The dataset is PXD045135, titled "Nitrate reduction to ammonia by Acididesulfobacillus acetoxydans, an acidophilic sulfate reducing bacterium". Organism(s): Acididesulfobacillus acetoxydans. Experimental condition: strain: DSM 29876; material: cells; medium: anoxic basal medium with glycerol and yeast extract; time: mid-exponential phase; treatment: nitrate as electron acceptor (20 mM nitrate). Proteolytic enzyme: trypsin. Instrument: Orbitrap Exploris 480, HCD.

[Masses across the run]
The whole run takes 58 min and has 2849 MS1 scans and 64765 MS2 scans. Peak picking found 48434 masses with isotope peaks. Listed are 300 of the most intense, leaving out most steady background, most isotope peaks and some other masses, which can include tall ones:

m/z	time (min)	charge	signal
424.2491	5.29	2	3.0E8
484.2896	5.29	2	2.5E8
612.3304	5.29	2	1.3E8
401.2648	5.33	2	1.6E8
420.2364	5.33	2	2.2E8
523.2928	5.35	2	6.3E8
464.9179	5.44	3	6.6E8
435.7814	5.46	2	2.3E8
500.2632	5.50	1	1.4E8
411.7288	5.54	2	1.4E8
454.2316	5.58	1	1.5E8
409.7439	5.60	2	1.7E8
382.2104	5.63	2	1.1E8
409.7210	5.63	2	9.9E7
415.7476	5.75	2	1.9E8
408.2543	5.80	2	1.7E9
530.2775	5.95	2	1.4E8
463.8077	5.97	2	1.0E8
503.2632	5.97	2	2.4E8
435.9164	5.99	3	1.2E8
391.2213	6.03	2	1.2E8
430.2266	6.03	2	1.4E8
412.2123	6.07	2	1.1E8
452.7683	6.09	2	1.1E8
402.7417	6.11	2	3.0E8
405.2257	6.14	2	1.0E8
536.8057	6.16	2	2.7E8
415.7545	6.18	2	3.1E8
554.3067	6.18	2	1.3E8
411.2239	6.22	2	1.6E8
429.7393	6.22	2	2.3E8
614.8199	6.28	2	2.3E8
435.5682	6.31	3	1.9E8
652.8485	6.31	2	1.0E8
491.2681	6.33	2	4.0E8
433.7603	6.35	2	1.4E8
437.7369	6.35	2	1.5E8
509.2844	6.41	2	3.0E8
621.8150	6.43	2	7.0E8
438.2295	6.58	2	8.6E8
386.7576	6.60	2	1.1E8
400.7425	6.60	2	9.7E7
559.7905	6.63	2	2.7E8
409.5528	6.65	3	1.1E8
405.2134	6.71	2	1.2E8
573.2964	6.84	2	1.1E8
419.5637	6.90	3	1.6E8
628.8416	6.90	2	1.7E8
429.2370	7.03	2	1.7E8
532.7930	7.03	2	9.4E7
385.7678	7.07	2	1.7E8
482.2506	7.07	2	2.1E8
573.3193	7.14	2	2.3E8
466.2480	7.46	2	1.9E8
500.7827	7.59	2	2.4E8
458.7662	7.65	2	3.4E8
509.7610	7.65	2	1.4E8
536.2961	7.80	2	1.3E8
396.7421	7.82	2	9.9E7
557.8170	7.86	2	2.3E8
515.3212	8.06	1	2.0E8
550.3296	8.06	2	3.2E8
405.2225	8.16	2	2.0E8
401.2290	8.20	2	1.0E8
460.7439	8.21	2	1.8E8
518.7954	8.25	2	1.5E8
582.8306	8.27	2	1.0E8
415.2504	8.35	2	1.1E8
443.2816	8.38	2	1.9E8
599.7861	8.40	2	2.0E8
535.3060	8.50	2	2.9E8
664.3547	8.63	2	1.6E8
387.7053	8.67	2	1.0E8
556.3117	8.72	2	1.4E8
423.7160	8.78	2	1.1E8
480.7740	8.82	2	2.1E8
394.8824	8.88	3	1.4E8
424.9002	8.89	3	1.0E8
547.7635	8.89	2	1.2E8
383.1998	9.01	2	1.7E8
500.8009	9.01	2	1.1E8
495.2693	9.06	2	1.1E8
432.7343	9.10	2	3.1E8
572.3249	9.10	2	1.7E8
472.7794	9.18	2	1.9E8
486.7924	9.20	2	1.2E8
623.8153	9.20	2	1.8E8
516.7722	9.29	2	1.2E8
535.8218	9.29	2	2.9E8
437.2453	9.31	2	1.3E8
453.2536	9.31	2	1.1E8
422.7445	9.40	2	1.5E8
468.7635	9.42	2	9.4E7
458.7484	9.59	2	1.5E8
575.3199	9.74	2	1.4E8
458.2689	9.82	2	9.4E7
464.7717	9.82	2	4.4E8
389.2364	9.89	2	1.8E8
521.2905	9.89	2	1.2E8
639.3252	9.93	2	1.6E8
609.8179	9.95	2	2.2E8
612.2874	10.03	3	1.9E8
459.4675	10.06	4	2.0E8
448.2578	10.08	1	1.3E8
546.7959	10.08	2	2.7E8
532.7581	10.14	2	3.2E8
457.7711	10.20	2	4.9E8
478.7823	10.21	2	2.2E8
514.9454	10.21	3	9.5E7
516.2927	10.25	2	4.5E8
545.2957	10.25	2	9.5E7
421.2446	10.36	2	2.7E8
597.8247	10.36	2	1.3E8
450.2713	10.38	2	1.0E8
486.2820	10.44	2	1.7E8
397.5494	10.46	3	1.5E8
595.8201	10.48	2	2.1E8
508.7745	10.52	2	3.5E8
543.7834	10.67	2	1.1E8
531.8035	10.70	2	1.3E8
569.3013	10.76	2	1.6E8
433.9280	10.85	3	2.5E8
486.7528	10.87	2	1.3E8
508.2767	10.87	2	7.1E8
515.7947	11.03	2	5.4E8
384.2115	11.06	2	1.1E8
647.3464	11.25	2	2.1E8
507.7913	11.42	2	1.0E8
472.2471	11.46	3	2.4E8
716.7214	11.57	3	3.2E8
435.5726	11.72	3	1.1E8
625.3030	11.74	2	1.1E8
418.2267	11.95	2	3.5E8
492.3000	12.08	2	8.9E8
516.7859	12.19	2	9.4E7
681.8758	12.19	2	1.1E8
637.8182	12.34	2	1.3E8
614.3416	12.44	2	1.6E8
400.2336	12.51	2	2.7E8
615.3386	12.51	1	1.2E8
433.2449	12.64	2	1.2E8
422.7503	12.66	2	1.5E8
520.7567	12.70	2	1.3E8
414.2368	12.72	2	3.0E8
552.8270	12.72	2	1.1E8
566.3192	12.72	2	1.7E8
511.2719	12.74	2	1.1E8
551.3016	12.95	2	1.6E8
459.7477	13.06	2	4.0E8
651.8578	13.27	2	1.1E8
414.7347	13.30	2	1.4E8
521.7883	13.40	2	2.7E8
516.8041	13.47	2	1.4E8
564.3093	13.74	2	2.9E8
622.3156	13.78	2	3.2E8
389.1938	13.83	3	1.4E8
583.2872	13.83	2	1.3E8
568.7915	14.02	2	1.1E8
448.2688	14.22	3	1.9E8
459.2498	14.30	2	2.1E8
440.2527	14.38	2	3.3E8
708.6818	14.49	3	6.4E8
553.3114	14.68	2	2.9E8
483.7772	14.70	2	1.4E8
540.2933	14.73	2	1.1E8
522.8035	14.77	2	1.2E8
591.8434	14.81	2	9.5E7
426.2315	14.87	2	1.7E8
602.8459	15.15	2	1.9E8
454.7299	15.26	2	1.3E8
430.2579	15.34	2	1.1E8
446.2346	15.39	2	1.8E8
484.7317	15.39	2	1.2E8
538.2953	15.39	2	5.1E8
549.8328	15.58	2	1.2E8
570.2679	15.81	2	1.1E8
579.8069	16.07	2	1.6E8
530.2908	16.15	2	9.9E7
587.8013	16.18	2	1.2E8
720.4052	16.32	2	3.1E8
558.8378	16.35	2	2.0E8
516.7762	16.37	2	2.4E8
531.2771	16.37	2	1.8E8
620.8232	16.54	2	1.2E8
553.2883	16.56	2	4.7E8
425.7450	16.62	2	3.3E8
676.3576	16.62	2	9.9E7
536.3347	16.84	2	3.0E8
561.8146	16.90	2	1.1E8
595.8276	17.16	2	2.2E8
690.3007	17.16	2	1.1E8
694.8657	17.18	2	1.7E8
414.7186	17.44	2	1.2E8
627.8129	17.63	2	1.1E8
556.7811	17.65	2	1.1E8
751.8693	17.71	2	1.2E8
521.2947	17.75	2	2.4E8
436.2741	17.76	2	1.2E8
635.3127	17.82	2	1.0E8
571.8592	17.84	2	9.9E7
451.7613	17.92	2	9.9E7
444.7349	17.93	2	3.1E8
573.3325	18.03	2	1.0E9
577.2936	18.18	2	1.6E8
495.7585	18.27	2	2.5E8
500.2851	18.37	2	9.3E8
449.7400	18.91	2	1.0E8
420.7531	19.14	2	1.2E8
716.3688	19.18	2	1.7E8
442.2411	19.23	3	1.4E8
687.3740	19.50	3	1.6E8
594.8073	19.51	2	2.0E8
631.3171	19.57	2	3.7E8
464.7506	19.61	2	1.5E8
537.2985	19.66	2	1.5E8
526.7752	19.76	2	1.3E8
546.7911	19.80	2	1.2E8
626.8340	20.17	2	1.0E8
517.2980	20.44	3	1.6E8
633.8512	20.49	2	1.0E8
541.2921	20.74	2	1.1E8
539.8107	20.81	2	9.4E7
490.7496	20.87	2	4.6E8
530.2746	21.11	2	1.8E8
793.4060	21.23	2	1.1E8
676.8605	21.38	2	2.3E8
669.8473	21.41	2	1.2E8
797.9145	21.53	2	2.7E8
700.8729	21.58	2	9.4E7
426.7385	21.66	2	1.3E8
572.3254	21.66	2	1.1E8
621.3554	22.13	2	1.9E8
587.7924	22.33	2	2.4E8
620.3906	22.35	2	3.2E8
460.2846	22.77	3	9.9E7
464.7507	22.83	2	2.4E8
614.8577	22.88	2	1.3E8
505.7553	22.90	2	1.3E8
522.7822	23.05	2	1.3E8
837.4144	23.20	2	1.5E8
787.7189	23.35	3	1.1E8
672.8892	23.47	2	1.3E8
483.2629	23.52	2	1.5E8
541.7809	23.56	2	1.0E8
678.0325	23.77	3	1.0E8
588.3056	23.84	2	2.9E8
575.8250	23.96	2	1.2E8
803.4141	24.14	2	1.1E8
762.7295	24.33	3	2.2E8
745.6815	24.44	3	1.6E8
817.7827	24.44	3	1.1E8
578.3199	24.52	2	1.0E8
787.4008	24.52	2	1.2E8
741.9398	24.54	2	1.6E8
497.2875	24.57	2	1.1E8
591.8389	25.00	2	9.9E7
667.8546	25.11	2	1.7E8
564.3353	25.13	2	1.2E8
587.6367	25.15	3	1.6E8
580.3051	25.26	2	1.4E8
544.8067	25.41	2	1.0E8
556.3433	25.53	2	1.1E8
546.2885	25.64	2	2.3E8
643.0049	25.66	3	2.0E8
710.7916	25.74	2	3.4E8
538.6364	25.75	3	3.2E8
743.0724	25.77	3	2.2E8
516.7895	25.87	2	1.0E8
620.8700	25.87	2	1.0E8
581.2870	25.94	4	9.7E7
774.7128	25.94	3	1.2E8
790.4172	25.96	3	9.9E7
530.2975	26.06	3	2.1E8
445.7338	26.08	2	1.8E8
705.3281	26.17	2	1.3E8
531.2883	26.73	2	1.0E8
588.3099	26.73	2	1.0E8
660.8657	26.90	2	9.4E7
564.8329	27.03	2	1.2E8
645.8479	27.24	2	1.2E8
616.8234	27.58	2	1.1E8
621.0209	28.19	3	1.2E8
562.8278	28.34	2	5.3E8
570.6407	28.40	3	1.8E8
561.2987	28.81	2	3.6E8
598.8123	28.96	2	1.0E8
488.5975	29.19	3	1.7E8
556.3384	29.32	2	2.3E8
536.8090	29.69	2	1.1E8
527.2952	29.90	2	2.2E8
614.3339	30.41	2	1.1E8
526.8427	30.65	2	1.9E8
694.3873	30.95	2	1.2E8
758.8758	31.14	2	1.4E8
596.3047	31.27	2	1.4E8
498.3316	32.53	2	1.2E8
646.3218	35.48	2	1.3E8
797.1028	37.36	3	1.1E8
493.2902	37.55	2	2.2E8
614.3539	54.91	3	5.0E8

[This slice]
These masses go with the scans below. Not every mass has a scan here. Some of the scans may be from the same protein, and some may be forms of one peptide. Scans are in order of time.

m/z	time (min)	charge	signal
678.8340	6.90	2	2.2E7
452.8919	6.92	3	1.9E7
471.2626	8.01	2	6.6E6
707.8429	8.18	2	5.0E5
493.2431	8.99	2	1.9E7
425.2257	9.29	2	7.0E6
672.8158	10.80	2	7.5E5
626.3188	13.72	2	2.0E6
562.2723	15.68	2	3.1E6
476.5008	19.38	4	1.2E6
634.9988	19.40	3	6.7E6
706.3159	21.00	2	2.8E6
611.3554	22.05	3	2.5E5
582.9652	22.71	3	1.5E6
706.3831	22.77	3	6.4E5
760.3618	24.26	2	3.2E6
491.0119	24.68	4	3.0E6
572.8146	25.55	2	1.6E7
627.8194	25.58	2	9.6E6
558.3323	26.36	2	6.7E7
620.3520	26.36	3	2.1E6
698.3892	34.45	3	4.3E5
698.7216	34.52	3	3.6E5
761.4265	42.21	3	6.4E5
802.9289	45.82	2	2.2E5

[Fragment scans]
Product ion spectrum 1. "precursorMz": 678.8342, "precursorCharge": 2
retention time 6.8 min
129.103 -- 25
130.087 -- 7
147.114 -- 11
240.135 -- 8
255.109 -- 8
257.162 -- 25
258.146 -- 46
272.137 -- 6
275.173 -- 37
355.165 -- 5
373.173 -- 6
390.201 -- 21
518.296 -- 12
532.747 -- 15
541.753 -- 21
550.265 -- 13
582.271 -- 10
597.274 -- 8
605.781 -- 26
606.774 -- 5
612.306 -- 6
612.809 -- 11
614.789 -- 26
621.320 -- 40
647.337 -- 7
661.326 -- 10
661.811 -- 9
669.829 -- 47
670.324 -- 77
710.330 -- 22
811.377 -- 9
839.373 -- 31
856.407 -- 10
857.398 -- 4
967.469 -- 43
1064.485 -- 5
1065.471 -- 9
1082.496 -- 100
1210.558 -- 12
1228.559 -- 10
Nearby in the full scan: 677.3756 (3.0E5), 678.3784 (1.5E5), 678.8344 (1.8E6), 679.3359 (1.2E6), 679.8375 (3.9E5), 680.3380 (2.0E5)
Potential peptides:
- DRYFQEKDQK	secure, 99%
Protein: Inosine-5'-monophosphate dehydrogenase (guaB, A0A8S0VY11)
Interpreted peaks: 147.114 y1, 275.173 y2, 390.201 y3, 518.296 y4, 647.337 y5, 621.320 y9^2, 272.137 b2, 582.271 b4, 710.330 b5, 839.373 b6, 967.469 b7, 1082.496 b8, 541.753 b8^2, 1210.558 b9, 605.781 b9^2, 129.103 y1-H2O, 130.087 y1-NH3, 257.162 y2-H2O, 258.146 y2-NH3, 373.173 y3-NH3, 612.809 y9-NH3^2, 255.109 b2-NH3, 1064.485 b8-H2O, 1065.471 b8-NH3, 532.747 b8-H2O^2, 597.274 b9-NH3^2, 811.377 a6, 669.829 parent-H2O^2, 670.324 parent-NH3^2

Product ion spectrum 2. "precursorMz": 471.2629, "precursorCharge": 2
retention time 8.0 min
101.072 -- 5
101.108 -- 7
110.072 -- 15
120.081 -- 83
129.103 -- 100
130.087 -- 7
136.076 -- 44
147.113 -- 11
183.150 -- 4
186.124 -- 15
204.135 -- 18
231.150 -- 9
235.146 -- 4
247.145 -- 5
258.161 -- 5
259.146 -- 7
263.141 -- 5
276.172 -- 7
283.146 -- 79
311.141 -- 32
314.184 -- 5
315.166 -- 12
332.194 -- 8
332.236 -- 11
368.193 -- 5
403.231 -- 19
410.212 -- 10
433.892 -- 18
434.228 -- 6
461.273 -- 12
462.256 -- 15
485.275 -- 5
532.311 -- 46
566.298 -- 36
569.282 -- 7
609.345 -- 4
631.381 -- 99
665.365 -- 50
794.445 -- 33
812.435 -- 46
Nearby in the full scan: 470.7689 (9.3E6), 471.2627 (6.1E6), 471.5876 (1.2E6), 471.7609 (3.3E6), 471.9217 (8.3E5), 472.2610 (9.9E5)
Potential peptides:
- FYVAEGKK	probable, 95%
Protein: Tetratricopeptide repeat (DEACI_0240, A0A8S0WKU4)
Interpreted peaks: 147.113 y1, 461.273 y4, 532.311 y5, 631.381 y6, 794.445 y7, 311.141 b2, 410.212 b3, 129.103 y1-H2O, 130.087 y1-NH3, 283.146 a2, 462.256 parent-H2O^2, 186.124 int. GK, 235.146 int. YV-CO, 263.141 int. YV, 315.166 int. EGK, 101.108 immonium K, 120.081 immonium F, 136.076 immonium Y

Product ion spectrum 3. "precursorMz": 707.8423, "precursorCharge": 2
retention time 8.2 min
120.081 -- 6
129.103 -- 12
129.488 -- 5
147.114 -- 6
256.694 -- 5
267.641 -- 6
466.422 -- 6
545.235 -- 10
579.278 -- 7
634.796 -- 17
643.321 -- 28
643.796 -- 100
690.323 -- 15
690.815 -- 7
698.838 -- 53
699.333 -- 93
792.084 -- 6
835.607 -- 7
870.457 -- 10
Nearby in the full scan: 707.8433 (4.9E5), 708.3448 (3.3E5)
Potential peptides:
- EGSRDRYFQEK	probable, 90%
Protein: Inosine-5'-monophosphate dehydrogenase (guaB, A0A8S0VY11)
Interpreted peaks: 147.114 y1, 870.457 y6, 643.321 y10^2, 545.235 b5, 634.796 b10^2, 129.103 y1-H2O, 698.838 parent-H2O^2, 699.333 parent-NH3^2, 120.081 immonium F

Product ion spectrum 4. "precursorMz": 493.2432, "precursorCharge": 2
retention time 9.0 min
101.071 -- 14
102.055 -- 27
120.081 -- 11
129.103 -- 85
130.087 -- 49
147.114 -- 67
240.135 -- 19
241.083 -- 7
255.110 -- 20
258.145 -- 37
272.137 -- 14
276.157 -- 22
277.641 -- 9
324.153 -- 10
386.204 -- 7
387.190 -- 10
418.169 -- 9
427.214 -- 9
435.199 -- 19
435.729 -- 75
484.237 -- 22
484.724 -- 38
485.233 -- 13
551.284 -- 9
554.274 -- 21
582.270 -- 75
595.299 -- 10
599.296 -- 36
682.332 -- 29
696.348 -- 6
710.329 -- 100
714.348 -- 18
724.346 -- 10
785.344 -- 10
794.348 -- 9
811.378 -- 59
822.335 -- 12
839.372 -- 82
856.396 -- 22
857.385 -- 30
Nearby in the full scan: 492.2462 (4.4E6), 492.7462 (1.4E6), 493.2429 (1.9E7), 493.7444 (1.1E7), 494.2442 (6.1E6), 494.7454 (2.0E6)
Against scan 1, the neutral mass is about 371.18 Da lighter. Shared peaks include that scan's b2, b4, b5, b6 and y1. Shifted by that mass, divided by the ion's charge: scan 1's y5 to 276.157 (y2 here), y9^2 to 435.729 (y6^2 here).
Potential peptides:
- DRYFQEK	secure, 99%
Protein: Inosine-5'-monophosphate dehydrogenase (guaB, A0A8S0VY11)
Interpreted peaks: 147.114 y1, 276.157 y2, 551.284 y4, 714.348 y5, 435.729 y6^2, 272.137 b2, 435.199 b3, 582.270 b4, 710.329 b5, 839.372 b6, 129.103 y1-H2O, 130.087 y1-NH3, 258.145 y2-H2O, 386.204 y3-H2O, 387.190 y3-NH3, 427.214 y6-NH3^2, 255.110 b2-NH3, 554.274 a4, 682.332 a5, 811.378 a6, 484.237 parent-H2O^2, 595.299 int. RYFQ, 101.071 immonium Q, 102.055 immonium E, 120.081 immonium F

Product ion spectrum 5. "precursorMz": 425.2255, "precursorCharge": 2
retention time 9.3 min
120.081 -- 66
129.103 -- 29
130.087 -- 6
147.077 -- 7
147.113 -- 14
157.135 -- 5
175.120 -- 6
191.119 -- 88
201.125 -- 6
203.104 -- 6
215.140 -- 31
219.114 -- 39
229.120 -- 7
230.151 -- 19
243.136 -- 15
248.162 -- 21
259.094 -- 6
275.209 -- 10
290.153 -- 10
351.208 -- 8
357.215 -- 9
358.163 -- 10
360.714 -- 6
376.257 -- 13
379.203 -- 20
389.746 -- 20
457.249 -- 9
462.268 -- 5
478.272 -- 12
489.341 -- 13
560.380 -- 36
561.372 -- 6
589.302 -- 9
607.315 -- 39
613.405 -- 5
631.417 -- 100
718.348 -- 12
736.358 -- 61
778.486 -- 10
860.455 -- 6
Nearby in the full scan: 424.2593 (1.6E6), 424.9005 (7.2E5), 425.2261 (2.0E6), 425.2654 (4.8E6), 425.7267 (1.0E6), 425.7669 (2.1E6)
Potential peptides:
- IEEVMTK	secure, 99%
Protein: Inosine-5'-monophosphate dehydrogenase (guaB, A0A8S0VY11)
Interpreted peaks: 147.113 y1, 248.162 y2, 379.203 y3, 478.272 y4, 607.315 y5, 736.358 y6, 243.136 b2, 129.103 y1-H2O, 130.087 y1-NH3, 230.151 y2-H2O, 589.302 y5-H2O, 718.348 y6-H2O, 215.140 a2, 358.163 int. EEV
Apparently also in the isolation window: AFAALTKK, charge 2, m/z 425.27; its peaks: 219.114 b2, 275.209 y2, 290.153 b3, 376.257 y3, 489.341 y4, 560.380 y5, 631.417 y6, 778.486 y7

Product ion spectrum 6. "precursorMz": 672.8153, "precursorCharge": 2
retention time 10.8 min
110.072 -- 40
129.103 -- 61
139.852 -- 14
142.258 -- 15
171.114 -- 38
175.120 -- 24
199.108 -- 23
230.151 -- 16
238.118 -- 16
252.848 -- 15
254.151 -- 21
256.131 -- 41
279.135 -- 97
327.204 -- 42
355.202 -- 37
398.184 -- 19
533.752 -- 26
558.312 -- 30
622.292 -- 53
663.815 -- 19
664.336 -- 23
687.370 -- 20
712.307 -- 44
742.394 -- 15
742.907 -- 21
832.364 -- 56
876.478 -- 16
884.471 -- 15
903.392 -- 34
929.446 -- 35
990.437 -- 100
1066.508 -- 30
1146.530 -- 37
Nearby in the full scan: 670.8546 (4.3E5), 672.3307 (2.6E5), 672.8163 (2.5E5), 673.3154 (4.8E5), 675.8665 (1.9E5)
Potential peptides:
- TPGVSAGGSSQHPY	secure, 99%
Protein: Tetratricopeptide repeat (DEACI_0240, A0A8S0WKU4)
Interpreted peaks: 279.135 y2, 832.364 y8, 903.392 y9, 990.437 y10, 1146.530 y12, 622.292 y13^2, 199.108 b2, 256.131 b3, 355.202 b4, 929.446 b11, 1066.508 b12, 533.752 b12^2, 398.184 y3-H2O, 238.118 b3-H2O, 171.114 a2, 327.204 a4, 663.815 parent-H2O^2, 254.151 int. PGV, 110.072 immonium H

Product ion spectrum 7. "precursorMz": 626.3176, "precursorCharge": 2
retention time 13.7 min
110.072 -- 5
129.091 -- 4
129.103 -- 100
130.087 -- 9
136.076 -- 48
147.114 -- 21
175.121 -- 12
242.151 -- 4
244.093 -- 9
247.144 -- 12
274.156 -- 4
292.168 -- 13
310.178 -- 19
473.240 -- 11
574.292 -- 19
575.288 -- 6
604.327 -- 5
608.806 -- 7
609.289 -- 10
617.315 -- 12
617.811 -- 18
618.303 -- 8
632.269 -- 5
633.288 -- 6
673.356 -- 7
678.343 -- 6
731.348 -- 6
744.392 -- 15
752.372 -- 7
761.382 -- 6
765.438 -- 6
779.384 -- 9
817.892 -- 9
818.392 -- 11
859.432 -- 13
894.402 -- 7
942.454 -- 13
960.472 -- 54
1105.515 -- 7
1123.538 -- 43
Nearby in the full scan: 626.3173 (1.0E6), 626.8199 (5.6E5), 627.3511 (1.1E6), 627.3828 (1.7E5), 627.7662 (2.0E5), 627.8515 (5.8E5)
Potential peptides:
- KYTDAVTYYK	secure, 99%
Protein: Tetratricopeptide repeat (DEACI_0240, A0A8S0WKU4)
Interpreted peaks: 147.114 y1, 310.178 y2, 473.240 y3, 574.292 y4, 673.356 y5, 744.392 y6, 859.432 y7, 960.472 y8, 1123.538 y9, 292.168 b2, 678.343 b6, 779.384 b7, 942.454 b8, 1105.515 b9, 129.103 y1-H2O, 130.087 y1-NH3, 274.156 b2-H2O, 761.382 b7-H2O, 617.315 parent-H2O^2, 617.811 parent-NH3^2, 136.076 immonium Y

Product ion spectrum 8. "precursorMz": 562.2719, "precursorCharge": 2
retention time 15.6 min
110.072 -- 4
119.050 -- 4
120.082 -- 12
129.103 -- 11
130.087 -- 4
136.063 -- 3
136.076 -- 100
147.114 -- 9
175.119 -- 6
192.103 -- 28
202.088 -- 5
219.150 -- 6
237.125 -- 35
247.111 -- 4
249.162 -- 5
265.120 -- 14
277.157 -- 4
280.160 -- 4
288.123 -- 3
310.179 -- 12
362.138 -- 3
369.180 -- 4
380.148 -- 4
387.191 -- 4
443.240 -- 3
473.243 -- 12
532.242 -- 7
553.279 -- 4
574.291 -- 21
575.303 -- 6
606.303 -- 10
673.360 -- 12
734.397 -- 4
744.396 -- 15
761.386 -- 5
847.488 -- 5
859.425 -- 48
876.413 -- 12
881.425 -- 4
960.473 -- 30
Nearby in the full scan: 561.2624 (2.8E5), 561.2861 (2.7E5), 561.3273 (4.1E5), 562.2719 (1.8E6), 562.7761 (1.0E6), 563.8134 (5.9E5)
Compared with scan 7, the neutral mass is about 128.09 Da lighter. Shared peaks include that scan's y1, y2, y3, y4, y5, y6, y7 and y8.
Potential peptides:
- YTDAVTYYK	secure, 99%
Protein: Tetratricopeptide repeat (DEACI_0240, A0A8S0WKU4)
Interpreted peaks: 147.114 y1, 310.179 y2, 473.243 y3, 574.291 y4, 673.360 y5, 744.396 y6, 859.425 y7, 960.473 y8, 265.120 b2, 380.148 b3, 129.103 y1-H2O, 130.087 y1-NH3, 247.111 b2-H2O, 362.138 b3-H2O, 532.242 b5-H2O, 237.125 a2, 288.123 int. TDA, 387.191 int. TDAV, 136.076 immonium Y

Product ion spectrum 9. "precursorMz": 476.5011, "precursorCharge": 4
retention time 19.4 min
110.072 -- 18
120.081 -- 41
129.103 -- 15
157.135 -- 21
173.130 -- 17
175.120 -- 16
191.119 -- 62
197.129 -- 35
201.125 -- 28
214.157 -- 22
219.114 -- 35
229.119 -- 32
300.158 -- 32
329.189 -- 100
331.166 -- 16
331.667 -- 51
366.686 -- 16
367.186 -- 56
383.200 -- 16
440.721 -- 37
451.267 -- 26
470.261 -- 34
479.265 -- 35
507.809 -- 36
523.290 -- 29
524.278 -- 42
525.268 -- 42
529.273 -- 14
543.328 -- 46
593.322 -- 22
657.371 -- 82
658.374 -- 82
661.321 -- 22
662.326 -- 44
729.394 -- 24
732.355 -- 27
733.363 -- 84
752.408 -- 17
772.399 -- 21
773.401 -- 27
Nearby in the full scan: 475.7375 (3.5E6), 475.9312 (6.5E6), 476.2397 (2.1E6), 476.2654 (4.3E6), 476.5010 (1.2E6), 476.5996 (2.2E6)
Potential peptides:
- NMSIDEQALEVDRVKR	probable, 90%
Protein: Inosine-5'-monophosphate dehydrogenase (guaB, A0A8S0VY11)
Interpreted peaks: 175.120 y1, 451.267 y7^2, 507.809 y8^2, 543.328 y9^2, 729.394 y12^2

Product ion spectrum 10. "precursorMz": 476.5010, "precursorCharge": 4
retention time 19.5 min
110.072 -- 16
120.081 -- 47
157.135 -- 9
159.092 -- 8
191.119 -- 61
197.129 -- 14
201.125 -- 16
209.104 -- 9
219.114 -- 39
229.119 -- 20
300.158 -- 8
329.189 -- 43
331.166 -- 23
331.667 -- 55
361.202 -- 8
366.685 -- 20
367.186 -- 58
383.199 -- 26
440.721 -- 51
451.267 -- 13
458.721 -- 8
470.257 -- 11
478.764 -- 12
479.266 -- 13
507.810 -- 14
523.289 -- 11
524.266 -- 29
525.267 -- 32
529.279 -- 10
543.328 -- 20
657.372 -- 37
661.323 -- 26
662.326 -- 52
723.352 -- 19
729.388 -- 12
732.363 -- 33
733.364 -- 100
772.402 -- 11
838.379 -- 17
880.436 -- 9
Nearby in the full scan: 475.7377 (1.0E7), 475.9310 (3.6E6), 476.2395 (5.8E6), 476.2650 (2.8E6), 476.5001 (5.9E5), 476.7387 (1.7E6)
The same precursor as scan 9 and at about the same time. Shared peaks include scan 9's y7^2, y8^2, y9^2 and y12^2.
Potential peptides:
- NMSIDEQALEVDRVKR	probable, 90%
Protein: Inosine-5'-monophosphate dehydrogenase (guaB, A0A8S0VY11)
Interpreted peaks: 451.267 y7^2, 507.810 y8^2, 543.328 y9^2, 729.388 y12^2

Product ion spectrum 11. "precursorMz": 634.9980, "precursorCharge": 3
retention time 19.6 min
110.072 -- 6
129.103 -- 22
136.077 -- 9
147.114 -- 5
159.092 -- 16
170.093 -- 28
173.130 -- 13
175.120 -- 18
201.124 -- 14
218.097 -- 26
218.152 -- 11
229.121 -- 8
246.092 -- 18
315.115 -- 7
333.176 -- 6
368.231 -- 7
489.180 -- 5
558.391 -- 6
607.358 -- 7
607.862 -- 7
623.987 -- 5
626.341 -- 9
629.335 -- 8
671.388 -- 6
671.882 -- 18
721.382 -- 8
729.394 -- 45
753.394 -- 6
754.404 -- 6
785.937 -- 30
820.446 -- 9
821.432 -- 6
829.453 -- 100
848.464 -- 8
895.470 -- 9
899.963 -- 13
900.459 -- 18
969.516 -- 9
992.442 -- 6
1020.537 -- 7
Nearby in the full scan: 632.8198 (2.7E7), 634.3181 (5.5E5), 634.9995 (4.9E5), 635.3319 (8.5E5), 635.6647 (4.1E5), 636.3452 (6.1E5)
Potential peptides:
- NMSIDEQALEVDRVKR	probable, 90%
Protein: Inosine-5'-monophosphate dehydrogenase (guaB, A0A8S0VY11)
Interpreted peaks: 175.120 y1, 558.391 y4, 607.358 y10^2, 671.882 y11^2, 729.394 y12^2, 785.937 y13^2, 829.453 y14^2, 246.092 b2, 820.446 y14-H2O^2, 315.115 b3-H2O, 218.097 a2, 173.130 int. SI-CO, 201.124 int. SI, 229.121 int. ID, 607.862 y10^2 M+1

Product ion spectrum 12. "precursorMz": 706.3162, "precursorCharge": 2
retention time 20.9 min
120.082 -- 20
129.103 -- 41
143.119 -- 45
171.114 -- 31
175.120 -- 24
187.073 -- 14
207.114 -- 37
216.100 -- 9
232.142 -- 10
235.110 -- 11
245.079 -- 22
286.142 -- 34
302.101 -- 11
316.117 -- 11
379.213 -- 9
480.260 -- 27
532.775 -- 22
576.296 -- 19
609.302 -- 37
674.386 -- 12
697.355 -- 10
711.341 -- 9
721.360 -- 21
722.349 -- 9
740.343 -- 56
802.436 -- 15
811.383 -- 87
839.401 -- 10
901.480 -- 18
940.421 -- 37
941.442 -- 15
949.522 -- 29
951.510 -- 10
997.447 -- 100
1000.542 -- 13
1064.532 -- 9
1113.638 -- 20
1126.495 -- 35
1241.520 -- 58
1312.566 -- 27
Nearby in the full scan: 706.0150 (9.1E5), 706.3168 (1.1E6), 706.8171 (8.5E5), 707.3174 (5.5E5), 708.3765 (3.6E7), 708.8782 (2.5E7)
Potential peptides:
- VADEGEAMETFGR	secure, 99%
Protein: CobQ/CobB/MinD/ParA nucleotide binding domain protein (DEACI_0253, A0A8S0X160)
Interpreted peaks: 175.120 y1, 232.142 y2, 379.213 y3, 480.260 y4, 609.302 y5, 740.343 y6, 811.383 y7, 940.421 y8, 997.447 y9, 1126.495 y10, 1241.520 y11, 1312.566 y12, 171.114 b2, 286.142 b3, 143.119 a2, 187.073 int. AD, 245.079 int. DE, 302.101 int. DEG, 316.117 int. ADE, 120.082 immonium F

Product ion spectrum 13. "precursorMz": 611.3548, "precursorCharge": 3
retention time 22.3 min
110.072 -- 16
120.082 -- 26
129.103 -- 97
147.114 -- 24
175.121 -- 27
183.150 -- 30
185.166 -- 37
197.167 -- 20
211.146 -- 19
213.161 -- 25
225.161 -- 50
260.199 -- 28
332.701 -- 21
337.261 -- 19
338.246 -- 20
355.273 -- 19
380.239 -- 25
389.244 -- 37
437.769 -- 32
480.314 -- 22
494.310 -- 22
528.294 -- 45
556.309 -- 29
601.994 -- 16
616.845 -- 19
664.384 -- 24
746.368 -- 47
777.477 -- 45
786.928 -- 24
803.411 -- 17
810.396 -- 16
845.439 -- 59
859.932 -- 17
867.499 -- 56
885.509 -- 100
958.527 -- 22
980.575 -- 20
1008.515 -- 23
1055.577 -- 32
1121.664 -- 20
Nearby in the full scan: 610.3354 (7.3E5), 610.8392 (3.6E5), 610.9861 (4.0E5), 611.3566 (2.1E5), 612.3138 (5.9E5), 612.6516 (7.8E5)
Potential peptides:
- HRIEKLPIVDAQGDLK	probable, 90%
Protein: Inosine-5'-monophosphate dehydrogenase (guaB, A0A8S0VY11)
Interpreted peaks: 147.114 y1, 260.199 y2, 746.368 y7, 845.439 y8, 958.527 y9, 1055.577 y10, 528.294 y10^2, 664.384 b5, 332.701 b5^2, 777.477 b6, 389.244 b6^2, 437.769 b7^2, 494.310 b8^2, 786.928 b14^2, 129.103 y1-H2O, 380.239 b6-H2O^2, 183.150 int. LP-CO, 185.166 int. IV-CO, 211.146 int. LP, 213.161 int. IV, 110.072 immonium H

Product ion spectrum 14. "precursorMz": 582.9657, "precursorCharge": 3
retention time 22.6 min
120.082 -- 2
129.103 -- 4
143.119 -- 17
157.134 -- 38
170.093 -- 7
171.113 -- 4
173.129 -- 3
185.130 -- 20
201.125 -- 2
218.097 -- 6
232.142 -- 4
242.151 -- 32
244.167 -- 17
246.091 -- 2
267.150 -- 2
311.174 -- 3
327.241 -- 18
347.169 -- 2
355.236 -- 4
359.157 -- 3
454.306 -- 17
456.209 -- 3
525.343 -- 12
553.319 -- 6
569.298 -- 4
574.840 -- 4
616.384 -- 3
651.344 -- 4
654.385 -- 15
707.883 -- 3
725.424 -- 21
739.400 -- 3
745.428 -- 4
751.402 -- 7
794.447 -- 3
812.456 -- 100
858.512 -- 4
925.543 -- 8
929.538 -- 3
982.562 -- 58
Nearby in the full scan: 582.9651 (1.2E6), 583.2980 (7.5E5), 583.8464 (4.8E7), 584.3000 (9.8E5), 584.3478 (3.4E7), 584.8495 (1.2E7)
Against scan 11, this peptide measures about 156.10 Da lighter. The peaks in common include scan 11's b2. Moved by the same mass, divided by the ion's charge: scan 11's y12^2 to 651.344 (y11^2 here), y13^2 to 707.883 (y12^2 here), y14^2 to 751.402 (y13^2 here).
Potential peptides:
- NMSIDEQALEVDRVK	probable, 90%
Protein: Inosine-5'-monophosphate dehydrogenase (guaB, A0A8S0VY11)
Interpreted peaks: 616.384 y5, 745.428 y6, 858.512 y7, 929.538 y8, 651.344 y11^2, 707.883 y12^2, 751.402 y13^2, 246.091 b2, 129.103 y1-H2O, 218.097 a2
Apparently also in the isolation window: ALGISAEAPLPK, charge 2, m/z 583.85; its peaks: 185.130 b2, 242.151 b3, 244.167 y2, 355.236 b4, 454.306 y4, 525.343 y5, 654.385 y6, 725.424 y7, 812.456 y8, 925.543 y9, 982.562 y10

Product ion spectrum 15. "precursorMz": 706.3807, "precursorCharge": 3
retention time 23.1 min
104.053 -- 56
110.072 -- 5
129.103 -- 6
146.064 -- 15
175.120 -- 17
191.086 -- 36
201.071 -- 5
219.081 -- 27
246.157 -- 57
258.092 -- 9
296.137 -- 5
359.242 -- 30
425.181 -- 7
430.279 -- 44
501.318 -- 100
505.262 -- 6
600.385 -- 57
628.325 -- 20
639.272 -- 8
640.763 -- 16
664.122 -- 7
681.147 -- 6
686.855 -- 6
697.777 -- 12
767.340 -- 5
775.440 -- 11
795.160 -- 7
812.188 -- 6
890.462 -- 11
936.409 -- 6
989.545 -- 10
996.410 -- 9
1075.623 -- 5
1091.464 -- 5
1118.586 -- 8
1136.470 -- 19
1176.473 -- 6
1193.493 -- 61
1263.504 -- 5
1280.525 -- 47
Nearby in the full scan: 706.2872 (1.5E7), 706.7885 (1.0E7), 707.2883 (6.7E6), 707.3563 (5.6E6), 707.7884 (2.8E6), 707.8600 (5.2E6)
Potential peptides: no confident match
Part of the spectrum fits: TGHEVDPAEIFAK, charge 2, m/z 707.36; its peaks: 296.137 b3, 425.181 b4, 639.272 b6, 775.440 y7, 890.462 y8, 936.409 b9

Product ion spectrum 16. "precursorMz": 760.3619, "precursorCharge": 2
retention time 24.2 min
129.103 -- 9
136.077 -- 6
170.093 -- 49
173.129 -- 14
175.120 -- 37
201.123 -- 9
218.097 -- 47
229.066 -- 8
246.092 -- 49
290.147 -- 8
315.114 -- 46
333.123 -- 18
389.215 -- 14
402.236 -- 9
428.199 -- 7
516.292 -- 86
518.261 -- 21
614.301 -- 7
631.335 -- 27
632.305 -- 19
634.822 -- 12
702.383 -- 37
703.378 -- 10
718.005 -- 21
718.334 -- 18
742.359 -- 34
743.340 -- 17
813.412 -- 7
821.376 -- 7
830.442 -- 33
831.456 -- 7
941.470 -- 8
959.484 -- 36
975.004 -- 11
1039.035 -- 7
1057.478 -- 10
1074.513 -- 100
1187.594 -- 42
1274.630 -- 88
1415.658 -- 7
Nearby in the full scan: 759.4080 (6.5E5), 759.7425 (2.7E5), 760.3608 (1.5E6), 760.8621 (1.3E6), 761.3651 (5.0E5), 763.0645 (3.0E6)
Compared with scan 14, this peptide measures about 227.17 Da lighter. Shared peaks include scan 14's b2. Moved by the same mass: scan 14's y5 to 389.215 (y3 here), y6 to 518.261 (y4 here), y8 to 702.383 (y6 here).
Potential peptides:
- NMSIDEQALEVDR	secure, 99%
Protein: Inosine-5'-monophosphate dehydrogenase (guaB, A0A8S0VY11)
Interpreted peaks: 175.120 y1, 290.147 y2, 389.215 y3, 518.261 y4, 702.383 y6, 830.442 y7, 959.484 y8, 1074.513 y9, 1187.594 y10, 1274.630 y11, 246.092 b2, 333.123 b3, 813.412 y7-NH3, 941.470 y8-H2O, 1057.478 y9-NH3, 229.066 b2-NH3, 315.114 b3-H2O, 428.199 b4-H2O, 218.097 a2, 173.129 int. SI-CO, 201.123 int. SI

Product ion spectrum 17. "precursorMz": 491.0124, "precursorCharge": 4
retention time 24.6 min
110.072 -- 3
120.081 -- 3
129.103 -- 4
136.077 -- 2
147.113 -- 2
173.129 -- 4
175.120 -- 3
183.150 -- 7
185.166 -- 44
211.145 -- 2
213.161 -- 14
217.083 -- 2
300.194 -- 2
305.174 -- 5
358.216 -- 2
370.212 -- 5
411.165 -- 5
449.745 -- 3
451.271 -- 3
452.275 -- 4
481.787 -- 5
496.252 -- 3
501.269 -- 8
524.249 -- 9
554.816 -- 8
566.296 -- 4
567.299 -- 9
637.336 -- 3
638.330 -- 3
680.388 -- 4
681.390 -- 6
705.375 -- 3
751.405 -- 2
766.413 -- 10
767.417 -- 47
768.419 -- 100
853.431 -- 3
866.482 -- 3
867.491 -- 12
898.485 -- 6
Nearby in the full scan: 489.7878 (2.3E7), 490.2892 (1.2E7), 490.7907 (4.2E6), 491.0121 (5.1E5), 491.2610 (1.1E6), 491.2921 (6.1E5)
Potential peptides:
- SEHGIITDPIFLHPEQK	secure, 99%
Protein: Inosine-5'-monophosphate dehydrogenase (guaB, A0A8S0VY11)
Interpreted peaks: 147.113 y1, 501.269 y4, 638.330 y5, 898.485 y7, 449.745 y7^2, 554.816 y9^2, 370.212 y9^3, 217.083 b2, 411.165 b4, 524.249 b5, 637.336 b6, 129.103 y1-H2O, 767.417 y13-NH3^2, 496.252 a5, 358.216 int. PIF, 110.072 immonium H, 120.081 immonium F
Apparently also in the isolation window: LVSIDYIR, charge 2, m/z 489.79; its peaks: 175.120 y1, 213.161 b2, 300.194 b3, 451.271 y3, 566.296 y4, 766.413 y6

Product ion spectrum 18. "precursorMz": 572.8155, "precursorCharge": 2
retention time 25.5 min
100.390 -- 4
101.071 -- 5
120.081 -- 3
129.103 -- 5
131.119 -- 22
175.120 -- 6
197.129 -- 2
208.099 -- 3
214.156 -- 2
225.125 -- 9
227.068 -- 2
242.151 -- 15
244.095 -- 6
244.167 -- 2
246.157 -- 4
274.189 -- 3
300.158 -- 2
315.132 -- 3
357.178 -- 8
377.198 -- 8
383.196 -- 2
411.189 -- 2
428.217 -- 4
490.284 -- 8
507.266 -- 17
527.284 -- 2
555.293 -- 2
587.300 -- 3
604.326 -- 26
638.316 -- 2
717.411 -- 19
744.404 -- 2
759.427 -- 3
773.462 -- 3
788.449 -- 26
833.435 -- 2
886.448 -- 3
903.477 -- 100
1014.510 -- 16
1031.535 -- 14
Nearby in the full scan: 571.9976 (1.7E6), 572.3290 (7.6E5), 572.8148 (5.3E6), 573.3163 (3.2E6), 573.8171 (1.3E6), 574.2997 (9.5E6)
Potential peptides:
- IQDALNLMAR	secure, 99%
Protein: Inosine-5'-monophosphate dehydrogenase (guaB, A0A8S0VY11)
Interpreted peaks: 175.120 y1, 246.157 y2, 377.198 y3, 490.284 y4, 604.326 y5, 717.411 y6, 788.449 y7, 903.477 y8, 1031.535 y9, 242.151 b2, 357.178 b3, 428.217 b4, 587.300 y5-NH3, 886.448 y8-NH3, 1014.510 y9-NH3, 507.266 y9-H2O^2, 225.125 b2-NH3, 411.189 b4-NH3, 638.316 b6-NH3, 214.156 a2, 244.095 int. QD, 300.158 int. DAL, 315.132 int. QDA, 101.071 immonium Q

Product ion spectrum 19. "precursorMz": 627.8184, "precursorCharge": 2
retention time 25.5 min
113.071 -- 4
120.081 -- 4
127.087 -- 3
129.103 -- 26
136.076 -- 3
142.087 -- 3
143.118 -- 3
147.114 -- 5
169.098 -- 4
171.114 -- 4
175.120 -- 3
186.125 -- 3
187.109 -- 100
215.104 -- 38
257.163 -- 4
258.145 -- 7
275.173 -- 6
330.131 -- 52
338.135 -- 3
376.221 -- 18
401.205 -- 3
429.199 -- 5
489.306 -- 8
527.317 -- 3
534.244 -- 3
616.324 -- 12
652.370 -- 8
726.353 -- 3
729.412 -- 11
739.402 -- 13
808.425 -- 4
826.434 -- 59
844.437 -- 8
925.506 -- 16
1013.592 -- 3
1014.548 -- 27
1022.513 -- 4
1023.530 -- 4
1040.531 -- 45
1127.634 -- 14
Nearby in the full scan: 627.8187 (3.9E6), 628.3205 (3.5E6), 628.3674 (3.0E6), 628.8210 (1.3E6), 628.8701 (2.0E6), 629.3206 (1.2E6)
Potential peptides:
- DVDVSSYLTQK	secure, 99%
Protein: Inosine-5'-monophosphate dehydrogenase (guaB, A0A8S0VY11)
Interpreted peaks: 147.114 y1, 275.173 y2, 376.221 y3, 489.306 y4, 652.370 y5, 739.402 y6, 826.434 y7, 925.506 y8, 1040.531 y9, 215.104 b2, 330.131 b3, 429.199 b4, 129.103 y1-H2O, 257.163 y2-H2O, 258.145 y2-NH3, 808.425 y7-H2O, 1022.513 y9-H2O, 187.109 a2, 401.205 a4, 338.135 int. SSY, 136.076 immonium Y
Apparently also in the isolation window: KLGLDIPMNVR, charge 2, m/z 628.37; its peaks: 175.120 y1, 527.317 b5, 616.324 y5, 729.412 y6, 844.437 y7, 1014.548 y9, 1127.634 y10

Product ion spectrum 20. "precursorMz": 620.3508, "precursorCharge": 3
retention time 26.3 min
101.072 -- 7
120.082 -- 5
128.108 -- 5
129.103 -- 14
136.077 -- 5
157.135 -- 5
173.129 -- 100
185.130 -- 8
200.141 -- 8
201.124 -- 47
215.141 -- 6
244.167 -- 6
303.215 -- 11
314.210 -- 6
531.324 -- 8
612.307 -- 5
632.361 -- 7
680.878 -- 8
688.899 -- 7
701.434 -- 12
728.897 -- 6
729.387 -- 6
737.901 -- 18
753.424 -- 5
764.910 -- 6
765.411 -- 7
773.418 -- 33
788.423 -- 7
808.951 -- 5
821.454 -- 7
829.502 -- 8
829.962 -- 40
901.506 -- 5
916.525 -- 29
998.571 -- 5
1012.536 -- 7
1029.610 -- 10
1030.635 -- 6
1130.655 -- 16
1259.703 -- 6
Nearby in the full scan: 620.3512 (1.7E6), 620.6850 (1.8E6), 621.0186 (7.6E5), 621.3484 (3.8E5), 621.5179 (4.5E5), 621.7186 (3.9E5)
Potential peptides:
- TVIANTETISQGILDRK	secure, 99%
Protein: HTH-type transcriptional regulator CysL (DEACI_0455, A0A8S0XAH7)
Interpreted peaks: 303.215 y2, 531.324 y4, 701.434 y6, 916.525 y8, 1029.610 y9, 1130.655 y10, 1259.703 y11, 680.878 y12^2, 737.901 y13^2, 773.418 y14^2, 829.962 y15^2, 201.124 b2, 314.210 b3, 729.387 b7, 129.103 y1-H2O, 728.897 y13-H2O^2, 764.910 y14-NH3^2, 821.454 y15-NH3^2, 1012.536 b10-H2O, 173.129 a2, 157.135 int. IA-CO, 185.130 int. IA, 215.141 int. TI, 101.072 immonium Q, 765.411 y14-NH3^2 M+1

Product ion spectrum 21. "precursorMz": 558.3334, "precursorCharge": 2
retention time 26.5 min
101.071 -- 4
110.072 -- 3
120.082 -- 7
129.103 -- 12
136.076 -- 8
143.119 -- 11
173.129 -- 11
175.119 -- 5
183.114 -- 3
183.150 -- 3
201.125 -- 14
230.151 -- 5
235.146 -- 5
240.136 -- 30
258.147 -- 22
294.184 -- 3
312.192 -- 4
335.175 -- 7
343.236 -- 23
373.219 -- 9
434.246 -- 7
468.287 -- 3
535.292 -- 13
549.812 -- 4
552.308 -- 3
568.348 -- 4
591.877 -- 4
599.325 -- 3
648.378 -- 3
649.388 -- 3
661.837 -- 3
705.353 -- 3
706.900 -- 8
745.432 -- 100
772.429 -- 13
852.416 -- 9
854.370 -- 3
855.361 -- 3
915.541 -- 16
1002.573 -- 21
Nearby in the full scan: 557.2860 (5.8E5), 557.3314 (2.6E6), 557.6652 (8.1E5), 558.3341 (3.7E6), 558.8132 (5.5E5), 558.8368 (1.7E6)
Potential peptides:
- ISGIPITVGMK	secure, 99%
Protein: Inosine-5'-monophosphate dehydrogenase (guaB, A0A8S0VY11)
Interpreted peaks: 335.175 y3, 434.246 y4, 535.292 y5, 648.378 y6, 745.432 y7, 373.219 y7^2, 915.541 y9, 1002.573 y10, 201.125 b2, 258.147 b3, 468.287 b5, 129.103 y1-H2O, 183.114 b2-H2O, 240.136 b3-H2O, 173.129 a2, 230.151 a3, 294.184 int. PIT-H2O, 312.192 int. PIT, 599.325 int. PITVGM

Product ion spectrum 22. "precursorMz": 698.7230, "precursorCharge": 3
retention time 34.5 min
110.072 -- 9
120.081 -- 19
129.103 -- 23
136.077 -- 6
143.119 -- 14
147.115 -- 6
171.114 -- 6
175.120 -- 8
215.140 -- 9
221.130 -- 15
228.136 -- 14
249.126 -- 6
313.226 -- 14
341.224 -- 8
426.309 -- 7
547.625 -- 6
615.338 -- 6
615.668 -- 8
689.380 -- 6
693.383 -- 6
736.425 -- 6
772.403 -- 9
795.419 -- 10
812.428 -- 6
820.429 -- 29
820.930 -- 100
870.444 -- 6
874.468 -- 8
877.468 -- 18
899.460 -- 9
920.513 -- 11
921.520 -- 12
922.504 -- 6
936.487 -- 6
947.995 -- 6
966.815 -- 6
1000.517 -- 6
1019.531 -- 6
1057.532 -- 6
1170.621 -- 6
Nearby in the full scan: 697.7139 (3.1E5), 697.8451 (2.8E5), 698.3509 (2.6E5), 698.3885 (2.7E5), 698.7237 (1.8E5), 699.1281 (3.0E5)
Potential peptides:
- GIGILPGGSGVPDLADLERTR picked at isotope +1	probable, 85%
Protein: CobQ/CobB/MinD/ParA nucleotide binding domain protein (DEACI_0253, A0A8S0X160)
Interpreted peaks: 175.120 y1, 820.429 y16^2, 171.114 b2, 228.136 b3, 341.224 b4, 772.403 y6-NH3, 143.119 a2, 313.226 a4, 820.930 y16^2 M+1

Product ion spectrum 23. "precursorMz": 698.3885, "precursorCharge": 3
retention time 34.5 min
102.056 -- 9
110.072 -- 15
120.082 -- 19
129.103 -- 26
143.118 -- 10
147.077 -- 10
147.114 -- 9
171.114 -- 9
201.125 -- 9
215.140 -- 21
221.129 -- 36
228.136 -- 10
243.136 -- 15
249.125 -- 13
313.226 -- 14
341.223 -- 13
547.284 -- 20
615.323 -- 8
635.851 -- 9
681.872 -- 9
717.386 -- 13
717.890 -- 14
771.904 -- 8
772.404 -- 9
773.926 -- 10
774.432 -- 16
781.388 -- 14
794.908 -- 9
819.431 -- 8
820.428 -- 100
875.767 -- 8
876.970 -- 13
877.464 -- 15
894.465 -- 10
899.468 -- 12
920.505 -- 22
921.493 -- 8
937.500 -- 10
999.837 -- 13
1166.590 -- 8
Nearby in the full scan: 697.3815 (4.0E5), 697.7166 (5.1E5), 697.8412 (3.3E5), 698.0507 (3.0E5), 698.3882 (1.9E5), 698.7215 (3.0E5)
Potential peptides:
- GIGILPGGSGVPDLADLERTR	probable, 90%
Protein: CobQ/CobB/MinD/ParA nucleotide binding domain protein (DEACI_0253, A0A8S0X160)
Interpreted peaks: 771.904 y15^2, 820.428 y16^2, 876.970 y17^2, 171.114 b2, 228.136 b3, 341.223 b4, 772.404 y6-NH3, 143.118 a2, 313.226 a4, 102.056 immonium E

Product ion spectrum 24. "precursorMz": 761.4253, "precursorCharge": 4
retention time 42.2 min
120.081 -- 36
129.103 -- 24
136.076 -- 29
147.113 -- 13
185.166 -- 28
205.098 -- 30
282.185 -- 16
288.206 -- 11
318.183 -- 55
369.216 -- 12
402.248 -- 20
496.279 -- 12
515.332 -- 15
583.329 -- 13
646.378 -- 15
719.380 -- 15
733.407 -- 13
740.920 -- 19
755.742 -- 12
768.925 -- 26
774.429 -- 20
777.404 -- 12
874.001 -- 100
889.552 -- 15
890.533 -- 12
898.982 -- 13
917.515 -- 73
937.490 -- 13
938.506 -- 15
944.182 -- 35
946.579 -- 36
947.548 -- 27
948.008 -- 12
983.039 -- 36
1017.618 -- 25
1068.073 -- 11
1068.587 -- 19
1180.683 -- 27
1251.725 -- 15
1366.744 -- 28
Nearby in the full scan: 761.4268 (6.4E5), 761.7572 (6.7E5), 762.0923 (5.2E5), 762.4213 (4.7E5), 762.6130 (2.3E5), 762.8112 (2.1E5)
Potential peptides:
- LVPEGIEGRVPYKGPLAETVYQMIGGLR	probable, 90%
Protein: Inosine-5'-monophosphate dehydrogenase (guaB, A0A8S0VY11)
Interpreted peaks: 288.206 y2, 402.248 y4, 515.332 y5, 646.378 y6, 774.429 y7, 937.490 y8, 944.182 y26^3, 496.279 b5, 777.404 b8-H2O, 185.166 a2, 282.185 int. PLA, 136.076 immonium Y
Apparently also in the isolation window: FGLMSPLAVDAYAGPGLKSFLK, charge 3, m/z 761.42; its peaks: 147.113 y1, 205.098 b2, 318.183 b3, 889.552 y8, 946.579 y9, 1017.618 y10, 1180.683 y11, 1251.725 y12, 1366.744 y13

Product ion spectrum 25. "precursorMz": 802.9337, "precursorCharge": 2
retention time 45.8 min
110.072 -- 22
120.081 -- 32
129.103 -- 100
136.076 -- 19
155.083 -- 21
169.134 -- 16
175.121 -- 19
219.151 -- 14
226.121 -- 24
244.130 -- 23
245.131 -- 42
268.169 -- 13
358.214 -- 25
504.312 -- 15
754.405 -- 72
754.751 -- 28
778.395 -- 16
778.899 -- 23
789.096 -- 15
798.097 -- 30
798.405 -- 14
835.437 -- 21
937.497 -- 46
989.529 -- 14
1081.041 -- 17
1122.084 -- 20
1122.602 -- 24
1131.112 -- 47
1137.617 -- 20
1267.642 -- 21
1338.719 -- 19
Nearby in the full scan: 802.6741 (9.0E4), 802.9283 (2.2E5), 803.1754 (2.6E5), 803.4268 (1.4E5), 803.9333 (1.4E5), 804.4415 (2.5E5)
Potential peptides:
- GPLAETVYQMIGGLR	probable, 90%
Protein: Inosine-5'-monophosphate dehydrogenase (guaB, A0A8S0VY11)
Interpreted peaks: 175.121 y1, 937.497 y8, 1137.617 y10, 155.083 b2, 268.169 b3, 136.076 immonium Y

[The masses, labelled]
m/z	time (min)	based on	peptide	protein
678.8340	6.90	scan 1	DRYFQEKDQK	guaB
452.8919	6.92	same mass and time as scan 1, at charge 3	DRYFQEKDQK	guaB
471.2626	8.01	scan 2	FYVAEGKK	Tetratricopeptide repeat (A0A8S0WKU4)
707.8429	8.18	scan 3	EGSRDRYFQEK	guaB
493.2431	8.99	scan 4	DRYFQEK	guaB
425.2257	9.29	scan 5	IEEVMTK	guaB
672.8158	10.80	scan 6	TPGVSAGGSSQHPY	Tetratricopeptide repeat (A0A8S0WKU4)
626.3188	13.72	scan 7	KYTDAVTYYK	Tetratricopeptide repeat (A0A8S0WKU4)
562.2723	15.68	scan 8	YTDAVTYYK	Tetratricopeptide repeat (A0A8S0WKU4)
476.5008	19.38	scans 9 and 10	NMSIDEQALEVDRVKR	guaB
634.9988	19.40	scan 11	NMSIDEQALEVDRVKR	guaB
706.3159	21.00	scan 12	VADEGEAMETFGR	CobQ/CobB/MinD/ParA nucleotide binding domain protein (A0A8S0X160)
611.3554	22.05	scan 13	HRIEKLPIVDAQGDLK	guaB
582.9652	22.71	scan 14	NMSIDEQALEVDRVK	guaB
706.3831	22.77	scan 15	unassigned	-
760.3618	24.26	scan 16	NMSIDEQALEVDR	guaB
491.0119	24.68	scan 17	SEHGIITDPIFLHPEQK	guaB
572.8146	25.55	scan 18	IQDALNLMAR	guaB
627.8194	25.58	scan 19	DVDVSSYLTQK	guaB
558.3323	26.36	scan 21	ISGIPITVGMK	guaB
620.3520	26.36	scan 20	TVIANTETISQGILDRK	HTH-type transcriptional regulator CysL (A0A8S0XAH7)
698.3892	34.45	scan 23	GIGILPGGSGVPDLADLERTR	CobQ/CobB/MinD/ParA nucleotide binding domain protein (A0A8S0X160)
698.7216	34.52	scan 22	GIGILPGGSGVPDLADLERTR picked at isotope +1	CobQ/CobB/MinD/ParA nucleotide binding domain protein (A0A8S0X160)
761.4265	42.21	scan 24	LVPEGIEGRVPYKGPLAETVYQMIGGLR	guaB
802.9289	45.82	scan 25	GPLAETVYQMIGGLR	guaB

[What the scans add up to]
- Scans 1, 3, 4, 5, 9, 10, 11, 13, 14, 16, 17, 18, 19, 21, 24 and 25: 14 peptides of Inosine-5'-monophosphate dehydrogenase (guaB, A0A8S0VY11). These scans cover residues 28-38, 74-116, 119-129, 149-155, 177-192 and 395-436 of its 483 residues.
- Scans 2, 6, 7 and 8: 4 peptides of Tetratricopeptide repeat (DEACI_0240, A0A8S0WKU4). These scans cover residues 38-51, 96-105 and 159-166 of its 198 residues.
- Scans 12, 22 and 23: 2 peptides of CobQ/CobB/MinD/ParA nucleotide binding domain protein (DEACI_0253, A0A8S0X160). These scans cover residues 98-118 and 195-207 of its 287 residues.